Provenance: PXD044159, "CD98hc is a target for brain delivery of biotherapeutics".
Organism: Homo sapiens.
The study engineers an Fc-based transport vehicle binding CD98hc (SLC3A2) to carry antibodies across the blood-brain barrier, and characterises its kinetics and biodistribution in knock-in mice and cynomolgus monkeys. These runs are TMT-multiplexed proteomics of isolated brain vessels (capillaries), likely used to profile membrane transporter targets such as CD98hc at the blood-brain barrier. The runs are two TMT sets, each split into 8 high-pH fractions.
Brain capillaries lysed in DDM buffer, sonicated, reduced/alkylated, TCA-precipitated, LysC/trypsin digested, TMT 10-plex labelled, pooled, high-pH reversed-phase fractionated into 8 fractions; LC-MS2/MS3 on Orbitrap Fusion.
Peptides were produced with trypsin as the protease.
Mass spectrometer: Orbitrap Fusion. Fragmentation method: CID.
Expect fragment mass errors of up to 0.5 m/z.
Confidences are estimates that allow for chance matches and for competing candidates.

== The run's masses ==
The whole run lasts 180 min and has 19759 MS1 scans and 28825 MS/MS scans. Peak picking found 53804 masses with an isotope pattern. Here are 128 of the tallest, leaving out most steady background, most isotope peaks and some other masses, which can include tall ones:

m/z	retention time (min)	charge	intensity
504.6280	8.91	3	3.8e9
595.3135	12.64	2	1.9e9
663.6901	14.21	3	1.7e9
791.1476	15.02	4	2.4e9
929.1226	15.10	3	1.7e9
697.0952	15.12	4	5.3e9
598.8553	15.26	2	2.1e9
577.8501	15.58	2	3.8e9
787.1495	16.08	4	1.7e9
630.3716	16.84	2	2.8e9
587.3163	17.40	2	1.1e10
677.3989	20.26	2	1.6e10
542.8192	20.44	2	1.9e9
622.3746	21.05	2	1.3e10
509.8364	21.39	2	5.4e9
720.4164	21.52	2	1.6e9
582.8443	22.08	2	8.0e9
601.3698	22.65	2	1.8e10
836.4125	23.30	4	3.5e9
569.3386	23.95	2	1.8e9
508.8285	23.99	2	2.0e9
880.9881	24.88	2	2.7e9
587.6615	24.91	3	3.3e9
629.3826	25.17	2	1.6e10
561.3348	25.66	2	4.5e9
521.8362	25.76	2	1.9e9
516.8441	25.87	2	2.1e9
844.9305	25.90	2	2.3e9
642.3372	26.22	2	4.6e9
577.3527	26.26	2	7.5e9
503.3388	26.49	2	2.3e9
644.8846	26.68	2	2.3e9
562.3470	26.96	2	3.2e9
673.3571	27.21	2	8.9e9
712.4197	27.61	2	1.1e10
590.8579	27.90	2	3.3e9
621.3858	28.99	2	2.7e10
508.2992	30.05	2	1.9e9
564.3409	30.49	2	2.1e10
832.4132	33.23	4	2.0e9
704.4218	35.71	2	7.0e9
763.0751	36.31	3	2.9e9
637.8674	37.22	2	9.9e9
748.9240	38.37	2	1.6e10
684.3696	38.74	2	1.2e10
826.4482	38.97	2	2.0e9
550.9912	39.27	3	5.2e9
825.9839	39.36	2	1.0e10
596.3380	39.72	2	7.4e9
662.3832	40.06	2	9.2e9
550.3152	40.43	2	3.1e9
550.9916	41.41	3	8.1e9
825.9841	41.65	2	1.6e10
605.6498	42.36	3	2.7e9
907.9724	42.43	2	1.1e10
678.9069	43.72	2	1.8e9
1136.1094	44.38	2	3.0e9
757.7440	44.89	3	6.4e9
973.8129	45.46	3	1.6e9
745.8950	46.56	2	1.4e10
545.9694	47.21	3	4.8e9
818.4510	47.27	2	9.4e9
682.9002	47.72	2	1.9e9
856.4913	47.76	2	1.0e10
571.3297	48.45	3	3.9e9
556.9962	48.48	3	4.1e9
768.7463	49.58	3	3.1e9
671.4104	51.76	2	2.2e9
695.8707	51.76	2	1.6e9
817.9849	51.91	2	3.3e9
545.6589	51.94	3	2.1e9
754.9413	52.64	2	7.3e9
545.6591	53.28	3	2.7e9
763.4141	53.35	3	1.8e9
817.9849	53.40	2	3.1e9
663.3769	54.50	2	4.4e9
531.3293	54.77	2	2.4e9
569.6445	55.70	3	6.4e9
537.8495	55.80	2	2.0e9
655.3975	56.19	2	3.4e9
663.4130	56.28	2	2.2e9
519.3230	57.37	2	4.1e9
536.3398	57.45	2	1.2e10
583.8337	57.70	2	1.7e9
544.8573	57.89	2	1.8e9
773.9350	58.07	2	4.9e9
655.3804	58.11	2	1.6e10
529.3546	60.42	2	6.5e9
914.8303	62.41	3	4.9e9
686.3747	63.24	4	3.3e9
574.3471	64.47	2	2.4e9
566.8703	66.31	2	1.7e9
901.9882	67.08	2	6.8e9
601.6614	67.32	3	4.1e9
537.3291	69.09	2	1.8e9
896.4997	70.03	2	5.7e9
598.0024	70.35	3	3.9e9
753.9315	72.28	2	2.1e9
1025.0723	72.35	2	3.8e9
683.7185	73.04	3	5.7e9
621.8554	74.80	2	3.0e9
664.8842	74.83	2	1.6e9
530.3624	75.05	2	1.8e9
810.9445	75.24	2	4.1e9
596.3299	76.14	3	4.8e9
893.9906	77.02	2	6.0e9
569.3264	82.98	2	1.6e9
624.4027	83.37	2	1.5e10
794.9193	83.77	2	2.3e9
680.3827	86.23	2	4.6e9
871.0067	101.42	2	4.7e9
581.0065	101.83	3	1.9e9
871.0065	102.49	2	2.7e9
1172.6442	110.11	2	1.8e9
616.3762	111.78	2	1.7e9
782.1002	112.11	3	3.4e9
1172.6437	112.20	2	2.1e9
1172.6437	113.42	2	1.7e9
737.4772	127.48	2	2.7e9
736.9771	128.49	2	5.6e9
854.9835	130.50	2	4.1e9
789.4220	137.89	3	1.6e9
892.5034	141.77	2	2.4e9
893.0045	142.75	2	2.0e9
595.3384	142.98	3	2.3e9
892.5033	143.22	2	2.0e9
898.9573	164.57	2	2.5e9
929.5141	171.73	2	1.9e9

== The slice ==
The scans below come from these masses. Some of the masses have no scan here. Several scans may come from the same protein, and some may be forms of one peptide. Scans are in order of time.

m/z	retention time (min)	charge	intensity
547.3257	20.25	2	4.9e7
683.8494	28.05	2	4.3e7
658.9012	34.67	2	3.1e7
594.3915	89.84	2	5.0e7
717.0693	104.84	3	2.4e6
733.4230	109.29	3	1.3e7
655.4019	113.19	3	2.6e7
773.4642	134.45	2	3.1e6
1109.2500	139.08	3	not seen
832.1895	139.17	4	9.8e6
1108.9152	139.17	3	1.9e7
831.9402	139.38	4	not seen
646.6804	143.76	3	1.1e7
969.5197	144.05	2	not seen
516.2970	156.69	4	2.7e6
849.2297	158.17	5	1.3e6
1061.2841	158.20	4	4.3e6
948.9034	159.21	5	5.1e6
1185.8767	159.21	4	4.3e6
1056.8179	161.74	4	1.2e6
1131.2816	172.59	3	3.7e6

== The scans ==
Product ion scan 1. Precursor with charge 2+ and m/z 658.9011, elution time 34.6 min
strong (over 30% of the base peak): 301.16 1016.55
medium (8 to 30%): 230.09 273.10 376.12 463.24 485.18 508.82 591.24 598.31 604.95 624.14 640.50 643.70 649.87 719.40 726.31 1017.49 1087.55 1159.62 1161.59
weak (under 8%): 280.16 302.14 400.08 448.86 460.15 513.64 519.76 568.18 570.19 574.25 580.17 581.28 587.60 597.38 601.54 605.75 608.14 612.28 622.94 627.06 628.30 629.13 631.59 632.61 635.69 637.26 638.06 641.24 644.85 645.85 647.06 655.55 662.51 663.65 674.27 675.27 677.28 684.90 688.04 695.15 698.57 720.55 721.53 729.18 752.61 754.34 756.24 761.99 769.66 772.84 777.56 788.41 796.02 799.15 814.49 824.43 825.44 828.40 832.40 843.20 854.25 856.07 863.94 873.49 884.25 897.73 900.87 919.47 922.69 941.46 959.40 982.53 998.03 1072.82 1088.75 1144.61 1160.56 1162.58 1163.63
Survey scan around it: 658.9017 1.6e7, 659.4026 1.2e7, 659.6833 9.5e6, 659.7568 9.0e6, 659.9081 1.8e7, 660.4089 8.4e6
Proposed peptide: [TMT6plex]-APSLGAQSK[TMT6plex] (99%)
From: Cingulin-like protein 1 (CGNL1, Q0VF96)
Interpreted peaks: 273.10: a1; 301.16: b1; 376.12: y1; 463.24: y2; 485.18: b3; 508.82: y8^2; 574.25: y3-NH3; 591.24: y3; 598.31: b4; 637.26: b5-H2O; 649.87: prec-H2O^2; 719.40: y5; 720.55: y5 isotope; 726.31: b6; 814.49: y6-H2O; 832.40: y6; 919.47: y7; 941.46: b8; 1016.55: y8; 1017.49: y8 isotope

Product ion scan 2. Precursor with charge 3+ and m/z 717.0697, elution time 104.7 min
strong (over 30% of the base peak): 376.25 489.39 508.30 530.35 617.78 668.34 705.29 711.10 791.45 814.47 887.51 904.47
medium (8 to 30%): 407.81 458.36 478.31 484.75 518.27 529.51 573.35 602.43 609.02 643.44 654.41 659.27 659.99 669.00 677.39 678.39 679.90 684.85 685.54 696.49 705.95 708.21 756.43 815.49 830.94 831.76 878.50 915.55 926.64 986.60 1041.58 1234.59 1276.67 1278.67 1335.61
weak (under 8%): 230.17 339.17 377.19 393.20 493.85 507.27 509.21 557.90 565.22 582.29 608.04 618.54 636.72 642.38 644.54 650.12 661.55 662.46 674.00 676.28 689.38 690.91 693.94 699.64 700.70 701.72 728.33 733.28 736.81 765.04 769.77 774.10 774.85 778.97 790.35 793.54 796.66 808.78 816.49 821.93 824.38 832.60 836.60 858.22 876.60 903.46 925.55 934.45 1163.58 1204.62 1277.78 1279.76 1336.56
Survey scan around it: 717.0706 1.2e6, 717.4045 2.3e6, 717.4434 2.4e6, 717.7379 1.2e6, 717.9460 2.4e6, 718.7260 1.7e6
Proposed peptide: [TMT6plex]-TFPSASNTQATPDLLK[TMT6plex] (99%)
From: Cingulin-like protein 1 (CGNL1, Q0VF96)
Interpreted peaks: 376.25: y1; 377.19: y1 isotope; 407.81: y5^2; 458.36: y6^2; 478.31: b2; 489.39: y2; 493.85: y7^2; 518.27: b8^2; 557.90: y8^2; 573.35: b9-H2O^2; 582.29: b9^2; 602.43: y3; 617.78: b10^2; 659.27: b11-H2O^2; 668.34: b11^2; 711.10: prec-H2O^3; 814.47: y5; 815.49: y5 isotope; 821.93: b14-H2O^2; 830.94: b14^2; 836.60: y14^2; 878.50: b15-H2O^2; 887.51: b15^2; 915.55: y6; 934.45: b7; 986.60: y7; 1163.58: b9; 1234.59: b10; 1335.61: b11; 1336.56: b11 isotope

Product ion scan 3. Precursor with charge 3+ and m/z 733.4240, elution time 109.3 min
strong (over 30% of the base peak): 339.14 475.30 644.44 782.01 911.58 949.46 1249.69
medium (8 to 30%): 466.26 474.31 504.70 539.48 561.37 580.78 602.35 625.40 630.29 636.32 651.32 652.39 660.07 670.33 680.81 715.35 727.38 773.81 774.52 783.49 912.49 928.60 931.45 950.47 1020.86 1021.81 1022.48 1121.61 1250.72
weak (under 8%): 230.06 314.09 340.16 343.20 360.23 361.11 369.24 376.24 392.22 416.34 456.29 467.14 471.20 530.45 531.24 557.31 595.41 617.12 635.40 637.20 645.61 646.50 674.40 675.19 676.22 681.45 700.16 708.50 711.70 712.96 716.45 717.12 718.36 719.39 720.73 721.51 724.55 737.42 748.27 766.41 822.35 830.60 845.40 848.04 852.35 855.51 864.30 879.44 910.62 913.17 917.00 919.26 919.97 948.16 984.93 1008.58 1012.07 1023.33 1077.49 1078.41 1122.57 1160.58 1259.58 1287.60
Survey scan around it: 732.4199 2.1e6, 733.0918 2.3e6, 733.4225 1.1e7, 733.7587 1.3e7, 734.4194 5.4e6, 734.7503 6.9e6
Proposed peptide: [TMT6plex]-NNVILQPLQPDTPYK[TMT6plex] (99%)
From: Collagen alpha-1(XII) chain (COL12A1, Q99715)
Interpreted peaks: 376.24: y1; 475.30: y6^2; 504.70: b7^2; 539.48: y7^2; 557.31: b3; 561.37: b8^2; 625.40: b9^2; 636.32: y3; 637.20: y3 isotope; 644.44: y9^2; 670.33: b4; 708.50: y10^2; 727.38: prec-H2O^3; 737.42: y4; 766.41: b5-NH3; 782.01: b12^2; 783.49: b5; 852.35: y5; 911.58: b6; 912.49: b6 isotope; 931.45: y6-H2O; 949.46: y6; 950.47: y6 isotope; 1008.58: b7; 1077.49: y7; 1078.41: y7 isotope; 1121.61: b8; 1122.57: b8 isotope; 1249.69: b9; 1250.72: b9 isotope; 1287.60: y9

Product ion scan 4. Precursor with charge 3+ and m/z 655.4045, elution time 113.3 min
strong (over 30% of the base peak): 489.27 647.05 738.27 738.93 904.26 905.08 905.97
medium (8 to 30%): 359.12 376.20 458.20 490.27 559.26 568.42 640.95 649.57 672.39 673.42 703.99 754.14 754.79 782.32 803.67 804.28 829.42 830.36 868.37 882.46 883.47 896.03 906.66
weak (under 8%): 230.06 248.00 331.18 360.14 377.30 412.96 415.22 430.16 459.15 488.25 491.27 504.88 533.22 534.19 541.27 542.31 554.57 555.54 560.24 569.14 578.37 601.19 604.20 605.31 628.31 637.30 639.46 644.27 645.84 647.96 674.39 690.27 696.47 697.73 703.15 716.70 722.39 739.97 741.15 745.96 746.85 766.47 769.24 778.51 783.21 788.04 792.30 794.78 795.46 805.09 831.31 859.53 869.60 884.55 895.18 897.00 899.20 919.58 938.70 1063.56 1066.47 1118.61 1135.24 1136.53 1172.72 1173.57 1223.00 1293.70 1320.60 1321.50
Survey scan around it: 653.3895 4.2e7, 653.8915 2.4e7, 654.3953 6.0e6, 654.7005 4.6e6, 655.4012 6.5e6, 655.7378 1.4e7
Proposed peptide: [TMT6plex]-EVTLPLPRPQDLK[TMT6plex] (99%)
From: Collagen alpha-1(XII) chain (COL12A1, Q99715)
Interpreted peaks: 331.18: a1; 359.12: b1; 360.14: b1 isotope; 376.20: y1; 377.30: y1 isotope; 458.20: b2; 459.15: b2 isotope; 489.27: y2; 541.27: b3-H2O; 559.26: b3; 568.42: b8^2; 647.05: y9^2; 649.57: prec-H2O^3; 672.39: b4; 738.27: b11^2; 754.14: y11^2; 803.67: y12^2; 829.42: y5; 830.36: y5 isotope; 882.46: b6; 883.47: b6 isotope; 1118.61: b8-NH3

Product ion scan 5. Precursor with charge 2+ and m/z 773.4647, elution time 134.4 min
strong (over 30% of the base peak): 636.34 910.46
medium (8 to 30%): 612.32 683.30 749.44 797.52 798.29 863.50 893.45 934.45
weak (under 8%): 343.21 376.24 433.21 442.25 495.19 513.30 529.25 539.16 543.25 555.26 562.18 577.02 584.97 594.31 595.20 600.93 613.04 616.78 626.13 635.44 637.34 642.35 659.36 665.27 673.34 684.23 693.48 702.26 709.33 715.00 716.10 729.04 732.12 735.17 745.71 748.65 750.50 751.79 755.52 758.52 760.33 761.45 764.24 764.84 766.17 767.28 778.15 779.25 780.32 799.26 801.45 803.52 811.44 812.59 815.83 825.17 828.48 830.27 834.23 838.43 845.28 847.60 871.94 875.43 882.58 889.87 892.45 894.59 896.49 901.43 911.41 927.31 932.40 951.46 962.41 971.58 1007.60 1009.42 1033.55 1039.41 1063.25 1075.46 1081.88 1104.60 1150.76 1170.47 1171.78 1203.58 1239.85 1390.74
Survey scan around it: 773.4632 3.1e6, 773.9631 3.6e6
Proposed peptide: SLLQAVANLPYK[TMT6plex] (99%)
From: Collagen alpha-1(XII) chain (COL12A1, Q99715)
Interpreted peaks: 376.24: y1; 442.25: b4; 513.30: b5; 594.31: b6-H2O; 612.32: b6; 616.78: y9^2; 636.34: y3; 637.34: y3 isotope; 665.27: b7-H2O; 673.34: y10^2; 683.30: b7; 684.23: b7 isotope; 749.44: y4; 750.50: y4 isotope; 780.32: b8-NH3; 797.52: b8; 863.50: y5; 892.45: b9-H2O; 893.45: b9-NH3; 894.59: b9-NH3 isotope; 910.46: b9; 911.41: b9 isotope; 934.45: y6; 1033.55: y7; 1104.60: y8; 1170.47: b11

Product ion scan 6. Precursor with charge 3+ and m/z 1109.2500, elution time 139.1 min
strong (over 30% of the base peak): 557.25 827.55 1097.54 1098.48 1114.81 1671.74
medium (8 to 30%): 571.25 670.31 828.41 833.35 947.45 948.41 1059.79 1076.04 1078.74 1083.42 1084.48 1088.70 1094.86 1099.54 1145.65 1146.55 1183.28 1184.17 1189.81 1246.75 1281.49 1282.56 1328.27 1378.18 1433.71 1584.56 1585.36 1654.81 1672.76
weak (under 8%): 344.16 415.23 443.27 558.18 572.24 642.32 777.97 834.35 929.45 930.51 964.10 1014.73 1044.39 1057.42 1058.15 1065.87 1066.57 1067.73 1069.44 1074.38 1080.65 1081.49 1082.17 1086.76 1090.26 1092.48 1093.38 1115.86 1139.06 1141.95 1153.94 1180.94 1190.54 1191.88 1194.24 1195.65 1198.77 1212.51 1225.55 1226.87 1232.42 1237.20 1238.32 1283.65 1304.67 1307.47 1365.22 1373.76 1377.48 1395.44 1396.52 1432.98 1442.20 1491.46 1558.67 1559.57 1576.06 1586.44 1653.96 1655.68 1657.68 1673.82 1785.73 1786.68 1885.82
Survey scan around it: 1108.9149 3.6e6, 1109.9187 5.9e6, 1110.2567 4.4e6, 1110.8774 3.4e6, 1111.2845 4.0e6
Proposed peptide: [TMT6plex]-NVQVYNPTPNSLDVRWDPAPGPVLQYR via the M+1 peak (99%)
From: Collagen alpha-1(XII) chain (COL12A1, Q99715)
Interpreted peaks: 344.16: b1; 415.23: a2; 443.27: b2; 571.25: b3; 572.24: b3 isotope; 642.32: a4; 670.31: b4; 777.97: y13^2; 827.55: y14^2; 833.35: b5; 834.35: b5 isotope; 947.45: b6; 948.41: b6 isotope; 964.10: b15^2; 1044.39: b7; 1097.54: y10; 1098.48: y10 isotope; 1114.81: b17^2; 1145.65: b8; 1189.81: y21^2 or b19-H2O^2; 1198.77: b19^2; 1212.51: y11; 1225.55: b9-NH3; 1246.75: y22^2; 1328.27: y23^2; 1373.76: b23^2; 1378.18: y24^2; 1671.74: b13; 1672.76: b13 isotope

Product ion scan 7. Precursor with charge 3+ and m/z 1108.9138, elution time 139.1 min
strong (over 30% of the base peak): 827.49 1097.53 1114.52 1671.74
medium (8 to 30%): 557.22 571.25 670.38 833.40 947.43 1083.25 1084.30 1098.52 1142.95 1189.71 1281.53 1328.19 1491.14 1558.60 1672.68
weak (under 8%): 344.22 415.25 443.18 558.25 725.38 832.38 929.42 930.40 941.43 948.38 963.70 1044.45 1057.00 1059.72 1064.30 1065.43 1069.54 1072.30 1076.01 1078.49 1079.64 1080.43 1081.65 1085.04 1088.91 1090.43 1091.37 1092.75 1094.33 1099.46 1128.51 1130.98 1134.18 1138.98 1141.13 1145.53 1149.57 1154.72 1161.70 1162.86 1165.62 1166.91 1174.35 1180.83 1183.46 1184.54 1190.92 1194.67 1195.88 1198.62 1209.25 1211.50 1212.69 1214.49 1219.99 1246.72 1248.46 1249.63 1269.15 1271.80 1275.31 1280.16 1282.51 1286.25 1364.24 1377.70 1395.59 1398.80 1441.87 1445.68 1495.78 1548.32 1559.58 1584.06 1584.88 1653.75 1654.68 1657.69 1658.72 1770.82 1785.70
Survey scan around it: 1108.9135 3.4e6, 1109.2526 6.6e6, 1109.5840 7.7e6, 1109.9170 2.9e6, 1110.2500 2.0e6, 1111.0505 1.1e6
Proposed peptide: [TMT6plex]-NVQVYNPTPNSLDVRWDPAPGPVLQYR (99%)
From: Collagen alpha-1(XII) chain (COL12A1, Q99715)
Interpreted peaks: 344.22: b1; 415.25: a2; 443.18: b2; 571.25: b3; 670.38: b4; 827.49: y14^2; 832.38: y7; 833.40: b5; 941.43: y16^2; 947.43: b6; 948.38: b6 isotope; 1044.45: b7; 1057.00: b16^2; 1097.53: y10; 1098.52: y10 isotope; 1114.52: b17^2; 1128.51: b8-NH3; 1141.13: y20^2; 1145.53: b8; 1189.71: y21^2 or b19-H2O^2; 1198.62: b19^2; 1246.72: y22^2; 1328.19: y23^2; 1377.70: y24^2; 1491.14: y26^2; 1671.74: b13; 1672.68: b13 isotope; 1770.82: b14

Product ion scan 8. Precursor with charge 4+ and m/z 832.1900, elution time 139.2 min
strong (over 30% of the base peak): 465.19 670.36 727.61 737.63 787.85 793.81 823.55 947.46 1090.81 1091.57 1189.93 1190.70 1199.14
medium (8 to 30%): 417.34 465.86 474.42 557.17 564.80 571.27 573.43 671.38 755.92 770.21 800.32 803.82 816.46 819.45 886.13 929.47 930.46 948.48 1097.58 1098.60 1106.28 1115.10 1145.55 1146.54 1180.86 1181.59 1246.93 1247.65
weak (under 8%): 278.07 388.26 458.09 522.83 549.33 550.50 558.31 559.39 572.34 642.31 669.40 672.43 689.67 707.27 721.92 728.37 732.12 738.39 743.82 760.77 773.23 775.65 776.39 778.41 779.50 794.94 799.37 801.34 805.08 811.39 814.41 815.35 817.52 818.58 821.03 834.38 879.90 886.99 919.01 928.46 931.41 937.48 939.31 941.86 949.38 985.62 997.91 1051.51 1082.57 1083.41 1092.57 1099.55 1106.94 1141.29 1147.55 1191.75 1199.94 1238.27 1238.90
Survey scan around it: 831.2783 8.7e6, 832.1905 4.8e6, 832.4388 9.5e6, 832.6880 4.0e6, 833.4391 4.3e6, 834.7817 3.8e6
Proposed peptide: [TMT6plex]-NVQ[Deamidated]VYNPTPNSLDVRWDPAPGPVLQYR (20%) or [TMT6plex]-NVQVYNPTPNSLDVR[Deamidated]WDPAPGPVLQYR (15%) or [TMT6plex]-N[Deamidated]VQVYNPTPNSLDVRWDPAPGPVLQYR (15%) or [TMT6plex]-NVQVYNPTPN[Deamidated]SLDVRWDPAPGPVLQYR (10%) or something else (40%)
These differ only in where the modification sits.
From: Collagen alpha-1(XII) chain (COL12A1, Q99715), if the peptide is right
Interpreted peaks, taking the likeliest candidate: 465.19: y8^2; 727.61: y19^3; 793.81: y21^3; 814.41: y7-H2O; 816.46: b5-H2O; 817.52: b5-H2O isotope; 834.38: b5; 886.13: y23^3 or b14^2; 929.47: y8; 1090.81: y19^2; 1097.58: y10; 1106.28: b17-H2O^2; 1115.10: b17^2; 1146.54: b8; 1147.55: b8 isotope; 1189.93: y21^2; 1199.14: b19^2; 1246.93: y22^2; 1247.65: b20^2

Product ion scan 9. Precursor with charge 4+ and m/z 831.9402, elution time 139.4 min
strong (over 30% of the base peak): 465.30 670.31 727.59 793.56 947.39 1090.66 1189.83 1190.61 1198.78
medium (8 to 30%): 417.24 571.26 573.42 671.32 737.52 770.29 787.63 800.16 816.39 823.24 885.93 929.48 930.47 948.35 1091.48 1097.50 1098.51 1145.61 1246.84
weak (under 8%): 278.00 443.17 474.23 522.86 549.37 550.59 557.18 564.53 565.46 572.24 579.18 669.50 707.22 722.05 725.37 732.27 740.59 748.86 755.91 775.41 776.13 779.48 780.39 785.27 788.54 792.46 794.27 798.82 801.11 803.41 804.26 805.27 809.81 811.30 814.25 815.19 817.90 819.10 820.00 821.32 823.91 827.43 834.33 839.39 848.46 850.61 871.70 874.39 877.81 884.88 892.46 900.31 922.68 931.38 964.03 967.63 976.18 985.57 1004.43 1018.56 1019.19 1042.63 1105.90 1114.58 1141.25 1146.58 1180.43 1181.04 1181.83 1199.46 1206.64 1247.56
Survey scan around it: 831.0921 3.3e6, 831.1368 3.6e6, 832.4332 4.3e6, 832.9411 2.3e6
Same neutral mass as scan 7, in a different charge state and at about the same time. Shared peaks include scan 7's b2, b3, b4, b6, b8, b19^2, y10 and y22^2.
Proposed peptide: [TMT6plex]-NVQVYNPTPNSLDVRWDPAPGPVLQYR (99%)
From: Collagen alpha-1(XII) chain (COL12A1, Q99715)
Interpreted peaks: 443.17: b2; 465.30: y8^2; 571.26: b3; 572.24: b3 isotope; 573.42: b8^2; 579.18: y4; 670.31: b4; 671.32: b4 isotope; 727.59: y19^3; 775.41: y6; 787.63: y21-H2O^3 or y21-NH3^3; 793.56: y21^3; 816.39: b5-NH3; 884.88: y15^2; 885.93: b14^2 or y23^3; 929.48: y8; 930.47: y8 isotope; 947.39: b6; 948.35: b6 isotope; 1090.66: y19^2; 1097.50: y10; 1098.51: y10 isotope; 1145.61: b8; 1146.58: b8 isotope; 1189.83: y21^2; 1198.78: b19^2; 1246.84: y22^2

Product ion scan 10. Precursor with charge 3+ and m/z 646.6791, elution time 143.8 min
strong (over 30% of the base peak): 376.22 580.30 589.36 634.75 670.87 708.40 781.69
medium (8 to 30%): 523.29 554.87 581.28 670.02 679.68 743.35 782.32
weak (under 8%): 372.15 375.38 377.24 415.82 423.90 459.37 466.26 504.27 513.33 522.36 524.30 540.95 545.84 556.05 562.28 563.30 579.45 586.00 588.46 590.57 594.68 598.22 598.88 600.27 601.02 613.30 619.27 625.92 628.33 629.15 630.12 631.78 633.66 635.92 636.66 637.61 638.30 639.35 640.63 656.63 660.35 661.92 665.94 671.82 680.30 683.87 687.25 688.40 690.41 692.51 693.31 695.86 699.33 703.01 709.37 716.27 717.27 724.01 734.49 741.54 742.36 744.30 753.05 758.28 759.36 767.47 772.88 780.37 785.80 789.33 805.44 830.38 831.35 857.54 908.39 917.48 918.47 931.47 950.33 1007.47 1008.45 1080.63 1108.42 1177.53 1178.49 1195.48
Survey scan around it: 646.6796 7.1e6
Proposed peptide: [TMT6plex]-DLSFSEVTSYGFK[TMT6plex] (99%)
From: Collagen alpha-1(XII) chain (COL12A1, Q99715)
Interpreted peaks: 376.22: y1; 377.24: y1 isotope; 466.26: y6^2; 504.27: b7^2; 523.29: y2; 524.30: y2 isotope; 554.87: b8^2; 562.28: y3-H2O; 563.30: y3-H2O isotope; 580.30: y3; 581.28: y3 isotope; 589.36: b9-H2O^2; 598.22: b9^2; 670.87: b10-H2O^2; 679.68: b10^2; 708.40: b11^2; 743.35: y4; 744.30: y4 isotope; 781.69: b12^2; 830.38: y5; 831.35: y5 isotope; 908.39: b6; 931.47: y6; 1007.47: b7; 1008.45: b7 isotope; 1177.53: b9-H2O; 1178.49: b9-H2O isotope

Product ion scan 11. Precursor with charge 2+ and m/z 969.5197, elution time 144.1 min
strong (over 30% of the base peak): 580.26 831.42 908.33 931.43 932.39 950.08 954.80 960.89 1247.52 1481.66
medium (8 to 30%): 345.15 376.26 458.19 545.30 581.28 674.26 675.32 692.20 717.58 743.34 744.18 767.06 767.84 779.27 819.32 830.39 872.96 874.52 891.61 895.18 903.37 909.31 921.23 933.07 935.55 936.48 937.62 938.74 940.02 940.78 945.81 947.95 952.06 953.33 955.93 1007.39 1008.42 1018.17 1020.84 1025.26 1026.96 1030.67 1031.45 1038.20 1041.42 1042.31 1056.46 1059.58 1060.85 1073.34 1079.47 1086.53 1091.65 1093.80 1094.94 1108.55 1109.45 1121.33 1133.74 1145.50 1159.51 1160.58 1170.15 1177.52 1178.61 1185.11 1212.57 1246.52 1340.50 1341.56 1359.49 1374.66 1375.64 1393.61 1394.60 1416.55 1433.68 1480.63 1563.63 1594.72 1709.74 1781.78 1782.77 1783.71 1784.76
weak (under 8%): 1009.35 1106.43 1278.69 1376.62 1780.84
The same neutral mass as scan 10, in a different charge state and at about the same time. Recurring here: scan 10's b6, b7, y1, y3, y4, y5 and y6.
Proposed peptide: [TMT6plex]-DLSFSEVTSYGFK[TMT6plex] (99%)
From: Collagen alpha-1(XII) chain (COL12A1, Q99715)
Interpreted peaks: 345.15: b1; 376.26: y1; 458.19: b2; 545.30: b3; 580.26: y3; 581.28: y3 isotope; 674.26: b4-H2O; 692.20: b4; 743.34: y4; 779.27: b5; 830.39: y5; 908.33: b6; 931.43: y6; 932.39: y6 isotope; 960.89: prec-H2O^2; 1007.39: b7; 1108.55: b8; 1159.51: y8; 1177.52: b9-H2O; 1246.52: y9; 1340.50: b10-H2O; 1393.61: y10; 1480.63: y11

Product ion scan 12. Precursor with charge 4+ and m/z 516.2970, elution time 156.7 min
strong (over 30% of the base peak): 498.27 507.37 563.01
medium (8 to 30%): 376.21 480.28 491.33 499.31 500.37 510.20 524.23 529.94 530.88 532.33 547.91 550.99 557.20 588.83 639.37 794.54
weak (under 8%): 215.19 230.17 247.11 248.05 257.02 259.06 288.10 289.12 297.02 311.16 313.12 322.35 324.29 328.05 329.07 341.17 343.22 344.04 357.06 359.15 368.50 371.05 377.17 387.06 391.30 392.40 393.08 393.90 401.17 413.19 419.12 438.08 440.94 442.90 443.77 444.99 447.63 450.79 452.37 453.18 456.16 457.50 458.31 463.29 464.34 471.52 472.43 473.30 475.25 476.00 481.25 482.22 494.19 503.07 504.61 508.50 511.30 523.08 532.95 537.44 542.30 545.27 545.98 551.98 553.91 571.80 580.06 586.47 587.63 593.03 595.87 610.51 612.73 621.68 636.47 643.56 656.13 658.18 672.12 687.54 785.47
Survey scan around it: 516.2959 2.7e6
Proposed peptide: [TMT6plex]-IVDDLTINLC[Carbamidomethyl]NSVK[TMT6plex] (99%)
From: Collagen alpha-1(XII) chain (COL12A1, Q99715)
Interpreted peaks: 343.22: b1; 376.21: y1; 377.17: y1 isotope; 491.33: b7-H2O^2; 532.33: y7^2; 557.20: b3 or b8^2; 588.83: y8^2; 639.37: y9^2; 794.54: b12^2

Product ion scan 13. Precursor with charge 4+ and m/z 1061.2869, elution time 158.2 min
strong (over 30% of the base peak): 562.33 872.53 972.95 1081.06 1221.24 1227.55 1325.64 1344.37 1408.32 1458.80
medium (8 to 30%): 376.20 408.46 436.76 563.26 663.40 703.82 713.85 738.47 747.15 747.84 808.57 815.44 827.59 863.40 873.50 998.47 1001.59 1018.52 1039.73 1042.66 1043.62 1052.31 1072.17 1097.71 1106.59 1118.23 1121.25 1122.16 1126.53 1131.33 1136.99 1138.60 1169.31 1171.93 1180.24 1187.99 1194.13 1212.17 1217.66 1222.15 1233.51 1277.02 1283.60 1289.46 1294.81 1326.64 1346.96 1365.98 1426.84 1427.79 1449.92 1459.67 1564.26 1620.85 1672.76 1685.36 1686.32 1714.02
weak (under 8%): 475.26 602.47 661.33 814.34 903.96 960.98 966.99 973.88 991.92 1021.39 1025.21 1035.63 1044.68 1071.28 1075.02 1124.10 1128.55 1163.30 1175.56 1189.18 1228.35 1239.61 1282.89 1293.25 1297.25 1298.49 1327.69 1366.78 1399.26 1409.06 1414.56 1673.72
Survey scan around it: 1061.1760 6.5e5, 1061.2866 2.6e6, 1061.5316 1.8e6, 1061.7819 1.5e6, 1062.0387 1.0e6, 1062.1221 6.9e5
Proposed peptide: [TMT6plex]-GSETSHC[Carbamidomethyl]FTGLSPDTDYGVTVFVQTPNLEGPGVSVK[TMT6plex] via the M+1 peak (90%)
From: Collagen alpha-1(XII) chain (COL12A1, Q99715)
Interpreted peaks: 376.20: y1; 408.46: y6^2; 436.76: y7^2; 562.33: y3; 563.26: y3 isotope; 661.33: y4; 663.40: y11^2 or a5; 703.82: b11^2; 713.85: y12^2; 815.44: y6; 827.59: y14^2; 872.53: y7; 873.50: y7 isotope; 903.96: b15^2; 1001.59: y8; 1097.71: y9-NH3; 1121.25: b19^2; 1171.93: b20^2; 1212.17: b21-H2O^2; 1221.24: b21^2; 1294.81: b22^2; 1325.64: y11; 1326.64: y11 isotope; 1344.37: b23^2; 1399.26: b24-H2O^2; 1408.32: b24^2; 1426.84: y12; 1427.79: y12 isotope; 1458.80: b25^2; 1564.26: b27^2; 1620.85: b28^2; 1685.36: b29^2; 1714.02: b30^2

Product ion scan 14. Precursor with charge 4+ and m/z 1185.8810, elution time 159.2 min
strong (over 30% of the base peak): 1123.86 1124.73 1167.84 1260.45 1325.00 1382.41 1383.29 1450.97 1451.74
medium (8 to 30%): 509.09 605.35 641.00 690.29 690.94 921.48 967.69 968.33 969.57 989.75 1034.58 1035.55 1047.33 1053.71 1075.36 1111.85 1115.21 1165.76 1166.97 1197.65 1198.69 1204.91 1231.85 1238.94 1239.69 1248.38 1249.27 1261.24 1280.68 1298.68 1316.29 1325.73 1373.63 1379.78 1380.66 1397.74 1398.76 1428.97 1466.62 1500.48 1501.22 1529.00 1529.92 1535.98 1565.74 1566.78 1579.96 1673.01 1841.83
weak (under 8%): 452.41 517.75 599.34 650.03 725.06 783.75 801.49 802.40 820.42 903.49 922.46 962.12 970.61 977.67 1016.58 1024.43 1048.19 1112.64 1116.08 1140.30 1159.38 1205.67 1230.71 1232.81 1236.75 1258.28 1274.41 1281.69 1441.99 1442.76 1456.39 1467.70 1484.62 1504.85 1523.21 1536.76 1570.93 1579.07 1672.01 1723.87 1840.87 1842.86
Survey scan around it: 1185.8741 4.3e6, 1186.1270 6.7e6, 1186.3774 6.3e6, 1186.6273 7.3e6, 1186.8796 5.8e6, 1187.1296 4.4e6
Proposed peptide: [TMT6plex]-DLFSQTLYTVSVSAVHDEGESPPVTAQETTRPVPAPTNLK[TMT6plex] (99%)
From: Collagen alpha-1(XII) chain (COL12A1, Q99715)
Interpreted peaks: 605.35: b3; 801.49: y5; 820.42: b5; 903.49: b6-H2O; 921.48: b6; 922.46: b6 isotope; 967.69: y25^3; 989.75: b16^2; 1016.58: b7-H2O; 1034.58: b7; 1035.55: b7 isotope; 1047.33: b17^2 or y28-H2O^3; 1075.36: y18^2; 1111.85: b18^2; 1123.86: y19^2; 1140.30: b19^2; 1165.76: y9; 1166.97: y20^2; 1197.65: b8; 1198.69: b8 isotope; 1204.91: b20^2; 1231.85: y21^2; 1248.38: b21^2; 1260.45: y22^2; 1280.68: b9-H2O; 1298.68: b9; 1325.00: y23^2; 1379.78: b10-H2O or y37^3; 1382.41: y24^2; 1397.74: b10; 1450.97: y25^2; 1484.62: b11; 1500.48: y26^2; 1535.98: y27^2 or b27-H2O^2; 1565.74: b12-H2O; 1566.78: b12-H2O isotope; 1723.87: b14-H2O; 1840.87: b15; 1841.83: b15 isotope

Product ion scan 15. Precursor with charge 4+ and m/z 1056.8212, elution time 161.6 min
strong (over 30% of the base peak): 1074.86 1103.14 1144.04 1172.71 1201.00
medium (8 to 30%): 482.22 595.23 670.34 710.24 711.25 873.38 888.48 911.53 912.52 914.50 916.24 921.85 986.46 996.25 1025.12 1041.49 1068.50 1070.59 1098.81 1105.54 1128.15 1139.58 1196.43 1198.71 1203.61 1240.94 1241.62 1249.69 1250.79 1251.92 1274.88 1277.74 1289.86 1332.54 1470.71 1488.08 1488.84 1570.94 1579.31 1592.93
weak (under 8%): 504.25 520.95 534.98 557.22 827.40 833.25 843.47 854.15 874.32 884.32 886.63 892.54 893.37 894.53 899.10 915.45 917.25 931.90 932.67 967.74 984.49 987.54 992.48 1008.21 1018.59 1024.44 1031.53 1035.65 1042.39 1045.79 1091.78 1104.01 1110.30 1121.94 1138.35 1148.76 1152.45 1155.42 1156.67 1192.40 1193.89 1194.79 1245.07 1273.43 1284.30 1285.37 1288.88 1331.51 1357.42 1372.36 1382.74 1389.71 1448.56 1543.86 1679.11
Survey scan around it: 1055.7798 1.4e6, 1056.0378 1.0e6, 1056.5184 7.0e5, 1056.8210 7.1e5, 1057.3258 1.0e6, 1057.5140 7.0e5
Against scan 3, this peptide measures about 2026.01 Da heavier. Shared peaks include scan 3's b3, b4, b6 and b9. Shifted by that mass, divided by the ion's charge: that scan's y6^2 to 1488.08 (y26^2 here).
Proposed peptide: [TMT6plex]-NNVILQPLQPDTPYK[TMT6plex]ITVIAVYEDGDGGHLTGN[Deamidated]GR (55%) or [TMT6plex]-NNVILQPLQPDTPYK[TMT6plex]ITVIAVYEDGDGGHLTGNGR via the M+1 peak (10%) or something else (35%)
From: Collagen alpha-1(XII) chain (COL12A1, Q99715), if the peptide is right
Interpreted peaks, taking the likeliest candidate: 557.22: b3; 670.34: b4; 888.48: y23^3; 894.53: b6-NH3; 911.53: b6; 912.52: b6 isotope; 921.85: y24^3; 984.49: y10; 1024.44: y11-NH3; 1041.49: y11; 1042.39: y11 isotope; 1105.54: y29^3; 1240.94: b30^3; 1249.69: b9; 1448.56: y14; 1470.71: b22^2; 1488.08: y26^2

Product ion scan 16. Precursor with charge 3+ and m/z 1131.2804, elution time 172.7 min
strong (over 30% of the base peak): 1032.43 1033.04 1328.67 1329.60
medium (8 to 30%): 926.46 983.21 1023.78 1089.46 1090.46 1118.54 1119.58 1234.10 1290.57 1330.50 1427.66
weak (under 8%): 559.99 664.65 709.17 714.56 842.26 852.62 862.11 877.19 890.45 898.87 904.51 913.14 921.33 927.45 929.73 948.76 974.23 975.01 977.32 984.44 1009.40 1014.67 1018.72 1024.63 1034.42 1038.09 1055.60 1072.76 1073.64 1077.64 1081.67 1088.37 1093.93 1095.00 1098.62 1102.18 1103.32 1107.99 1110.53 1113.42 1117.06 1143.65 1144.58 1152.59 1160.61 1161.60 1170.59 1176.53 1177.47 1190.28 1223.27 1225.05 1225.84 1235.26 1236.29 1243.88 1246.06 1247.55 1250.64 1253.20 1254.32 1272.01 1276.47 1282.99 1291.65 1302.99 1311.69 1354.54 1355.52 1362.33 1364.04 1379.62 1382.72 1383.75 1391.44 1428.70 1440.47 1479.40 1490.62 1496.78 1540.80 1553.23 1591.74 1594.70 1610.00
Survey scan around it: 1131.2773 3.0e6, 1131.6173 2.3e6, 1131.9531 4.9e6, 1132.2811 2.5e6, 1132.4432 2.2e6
Proposed peptide: QYK[TMT6plex]LFYAPAAGGPEELVPIPGNTNYAILR (99%)
From: Collagen alpha-1(XII) chain (COL12A1, Q99715)
Interpreted peaks: 926.46: b15^2; 983.21: b16^2; 1023.78: b17-H2O^2; 1033.04: b17^2; 1118.54: y10; 1119.58: y10 isotope; 1143.65: b7; 1144.58: b7 isotope; 1160.61: y23^2; 1328.67: y12; 1329.60: y12 isotope; 1382.72: b10; 1383.75: b10 isotope; 1427.66: y13; 1428.70: y13 isotope; 1496.78: b12; 1540.80: y14

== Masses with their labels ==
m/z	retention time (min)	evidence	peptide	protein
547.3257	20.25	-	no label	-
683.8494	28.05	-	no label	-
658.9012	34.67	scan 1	[TMT6plex]-APSLGAQSK[TMT6plex]	CGNL1
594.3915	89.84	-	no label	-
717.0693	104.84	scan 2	[TMT6plex]-TFPSASNTQATPDLLK[TMT6plex]	CGNL1
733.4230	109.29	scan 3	[TMT6plex]-NNVILQPLQPDTPYK[TMT6plex]	COL12A1
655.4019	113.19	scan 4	[TMT6plex]-EVTLPLPRPQDLK[TMT6plex]	COL12A1
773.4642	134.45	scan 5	SLLQAVANLPYK[TMT6plex]	COL12A1
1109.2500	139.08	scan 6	[TMT6plex]-NVQVYNPTPNSLDVRWDPAPGPVLQYR via the M+1 peak	COL12A1
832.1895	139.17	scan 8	[TMT6plex]-NVQ[Deamidated]VYNPTPNSLDVRWDPAPGPVLQYR (only a guess)	COL12A1, if the peptide is right
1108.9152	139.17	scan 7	[TMT6plex]-NVQVYNPTPNSLDVRWDPAPGPVLQYR	COL12A1
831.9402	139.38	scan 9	[TMT6plex]-NVQVYNPTPNSLDVRWDPAPGPVLQYR	COL12A1
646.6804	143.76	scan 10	[TMT6plex]-DLSFSEVTSYGFK[TMT6plex]	COL12A1
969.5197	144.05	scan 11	[TMT6plex]-DLSFSEVTSYGFK[TMT6plex]	COL12A1
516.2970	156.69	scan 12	[TMT6plex]-IVDDLTINLC[Carbamidomethyl]NSVK[TMT6plex]	COL12A1
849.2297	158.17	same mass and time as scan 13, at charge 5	[TMT6plex]-GSETSHC[Carbamidomethyl]FTGLSPDTDYGVTVFVQTPNLEGPGVSVK[TMT6plex] via the M+1 peak	COL12A1
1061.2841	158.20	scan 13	[TMT6plex]-GSETSHC[Carbamidomethyl]FTGLSPDTDYGVTVFVQTPNLEGPGVSVK[TMT6plex] via the M+1 peak	COL12A1
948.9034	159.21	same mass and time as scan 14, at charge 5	[TMT6plex]-DLFSQTLYTVSVSAVHDEGESPPVTAQETTRPVPAPTNLK[TMT6plex]	COL12A1
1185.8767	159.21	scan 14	[TMT6plex]-DLFSQTLYTVSVSAVHDEGESPPVTAQETTRPVPAPTNLK[TMT6plex]	COL12A1
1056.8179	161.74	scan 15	[TMT6plex]-NNVILQPLQPDTPYK[TMT6plex]ITVIAVYEDGDGGHLTGN[Deamidated]GR (uncertain)	COL12A1, if the peptide is right
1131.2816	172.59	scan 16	QYK[TMT6plex]LFYAPAAGGPEELVPIPGNTNYAILR	COL12A1

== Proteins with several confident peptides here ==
- Scans 1 and 2: 2 peptides of Cingulin-like protein 1 (CGNL1, Q0VF96). These scans cover residues 484-492 and 526-541 of its 1302 residues.
- Scans 3, 4, 5, 6, 7, 9, 10, 11, 12, 13, 14 and 16: 9 peptides of Collagen alpha-1(XII) chain (COL12A1, Q99715). These scans cover residues 637-649, 1261-1272, 1367-1380, 1561-1573, 1623-1662, 1873-1901, 1939-1965, 2078-2092 and 2252-2287 of its 3063 residues. Scans 8 and 15 may belong here too.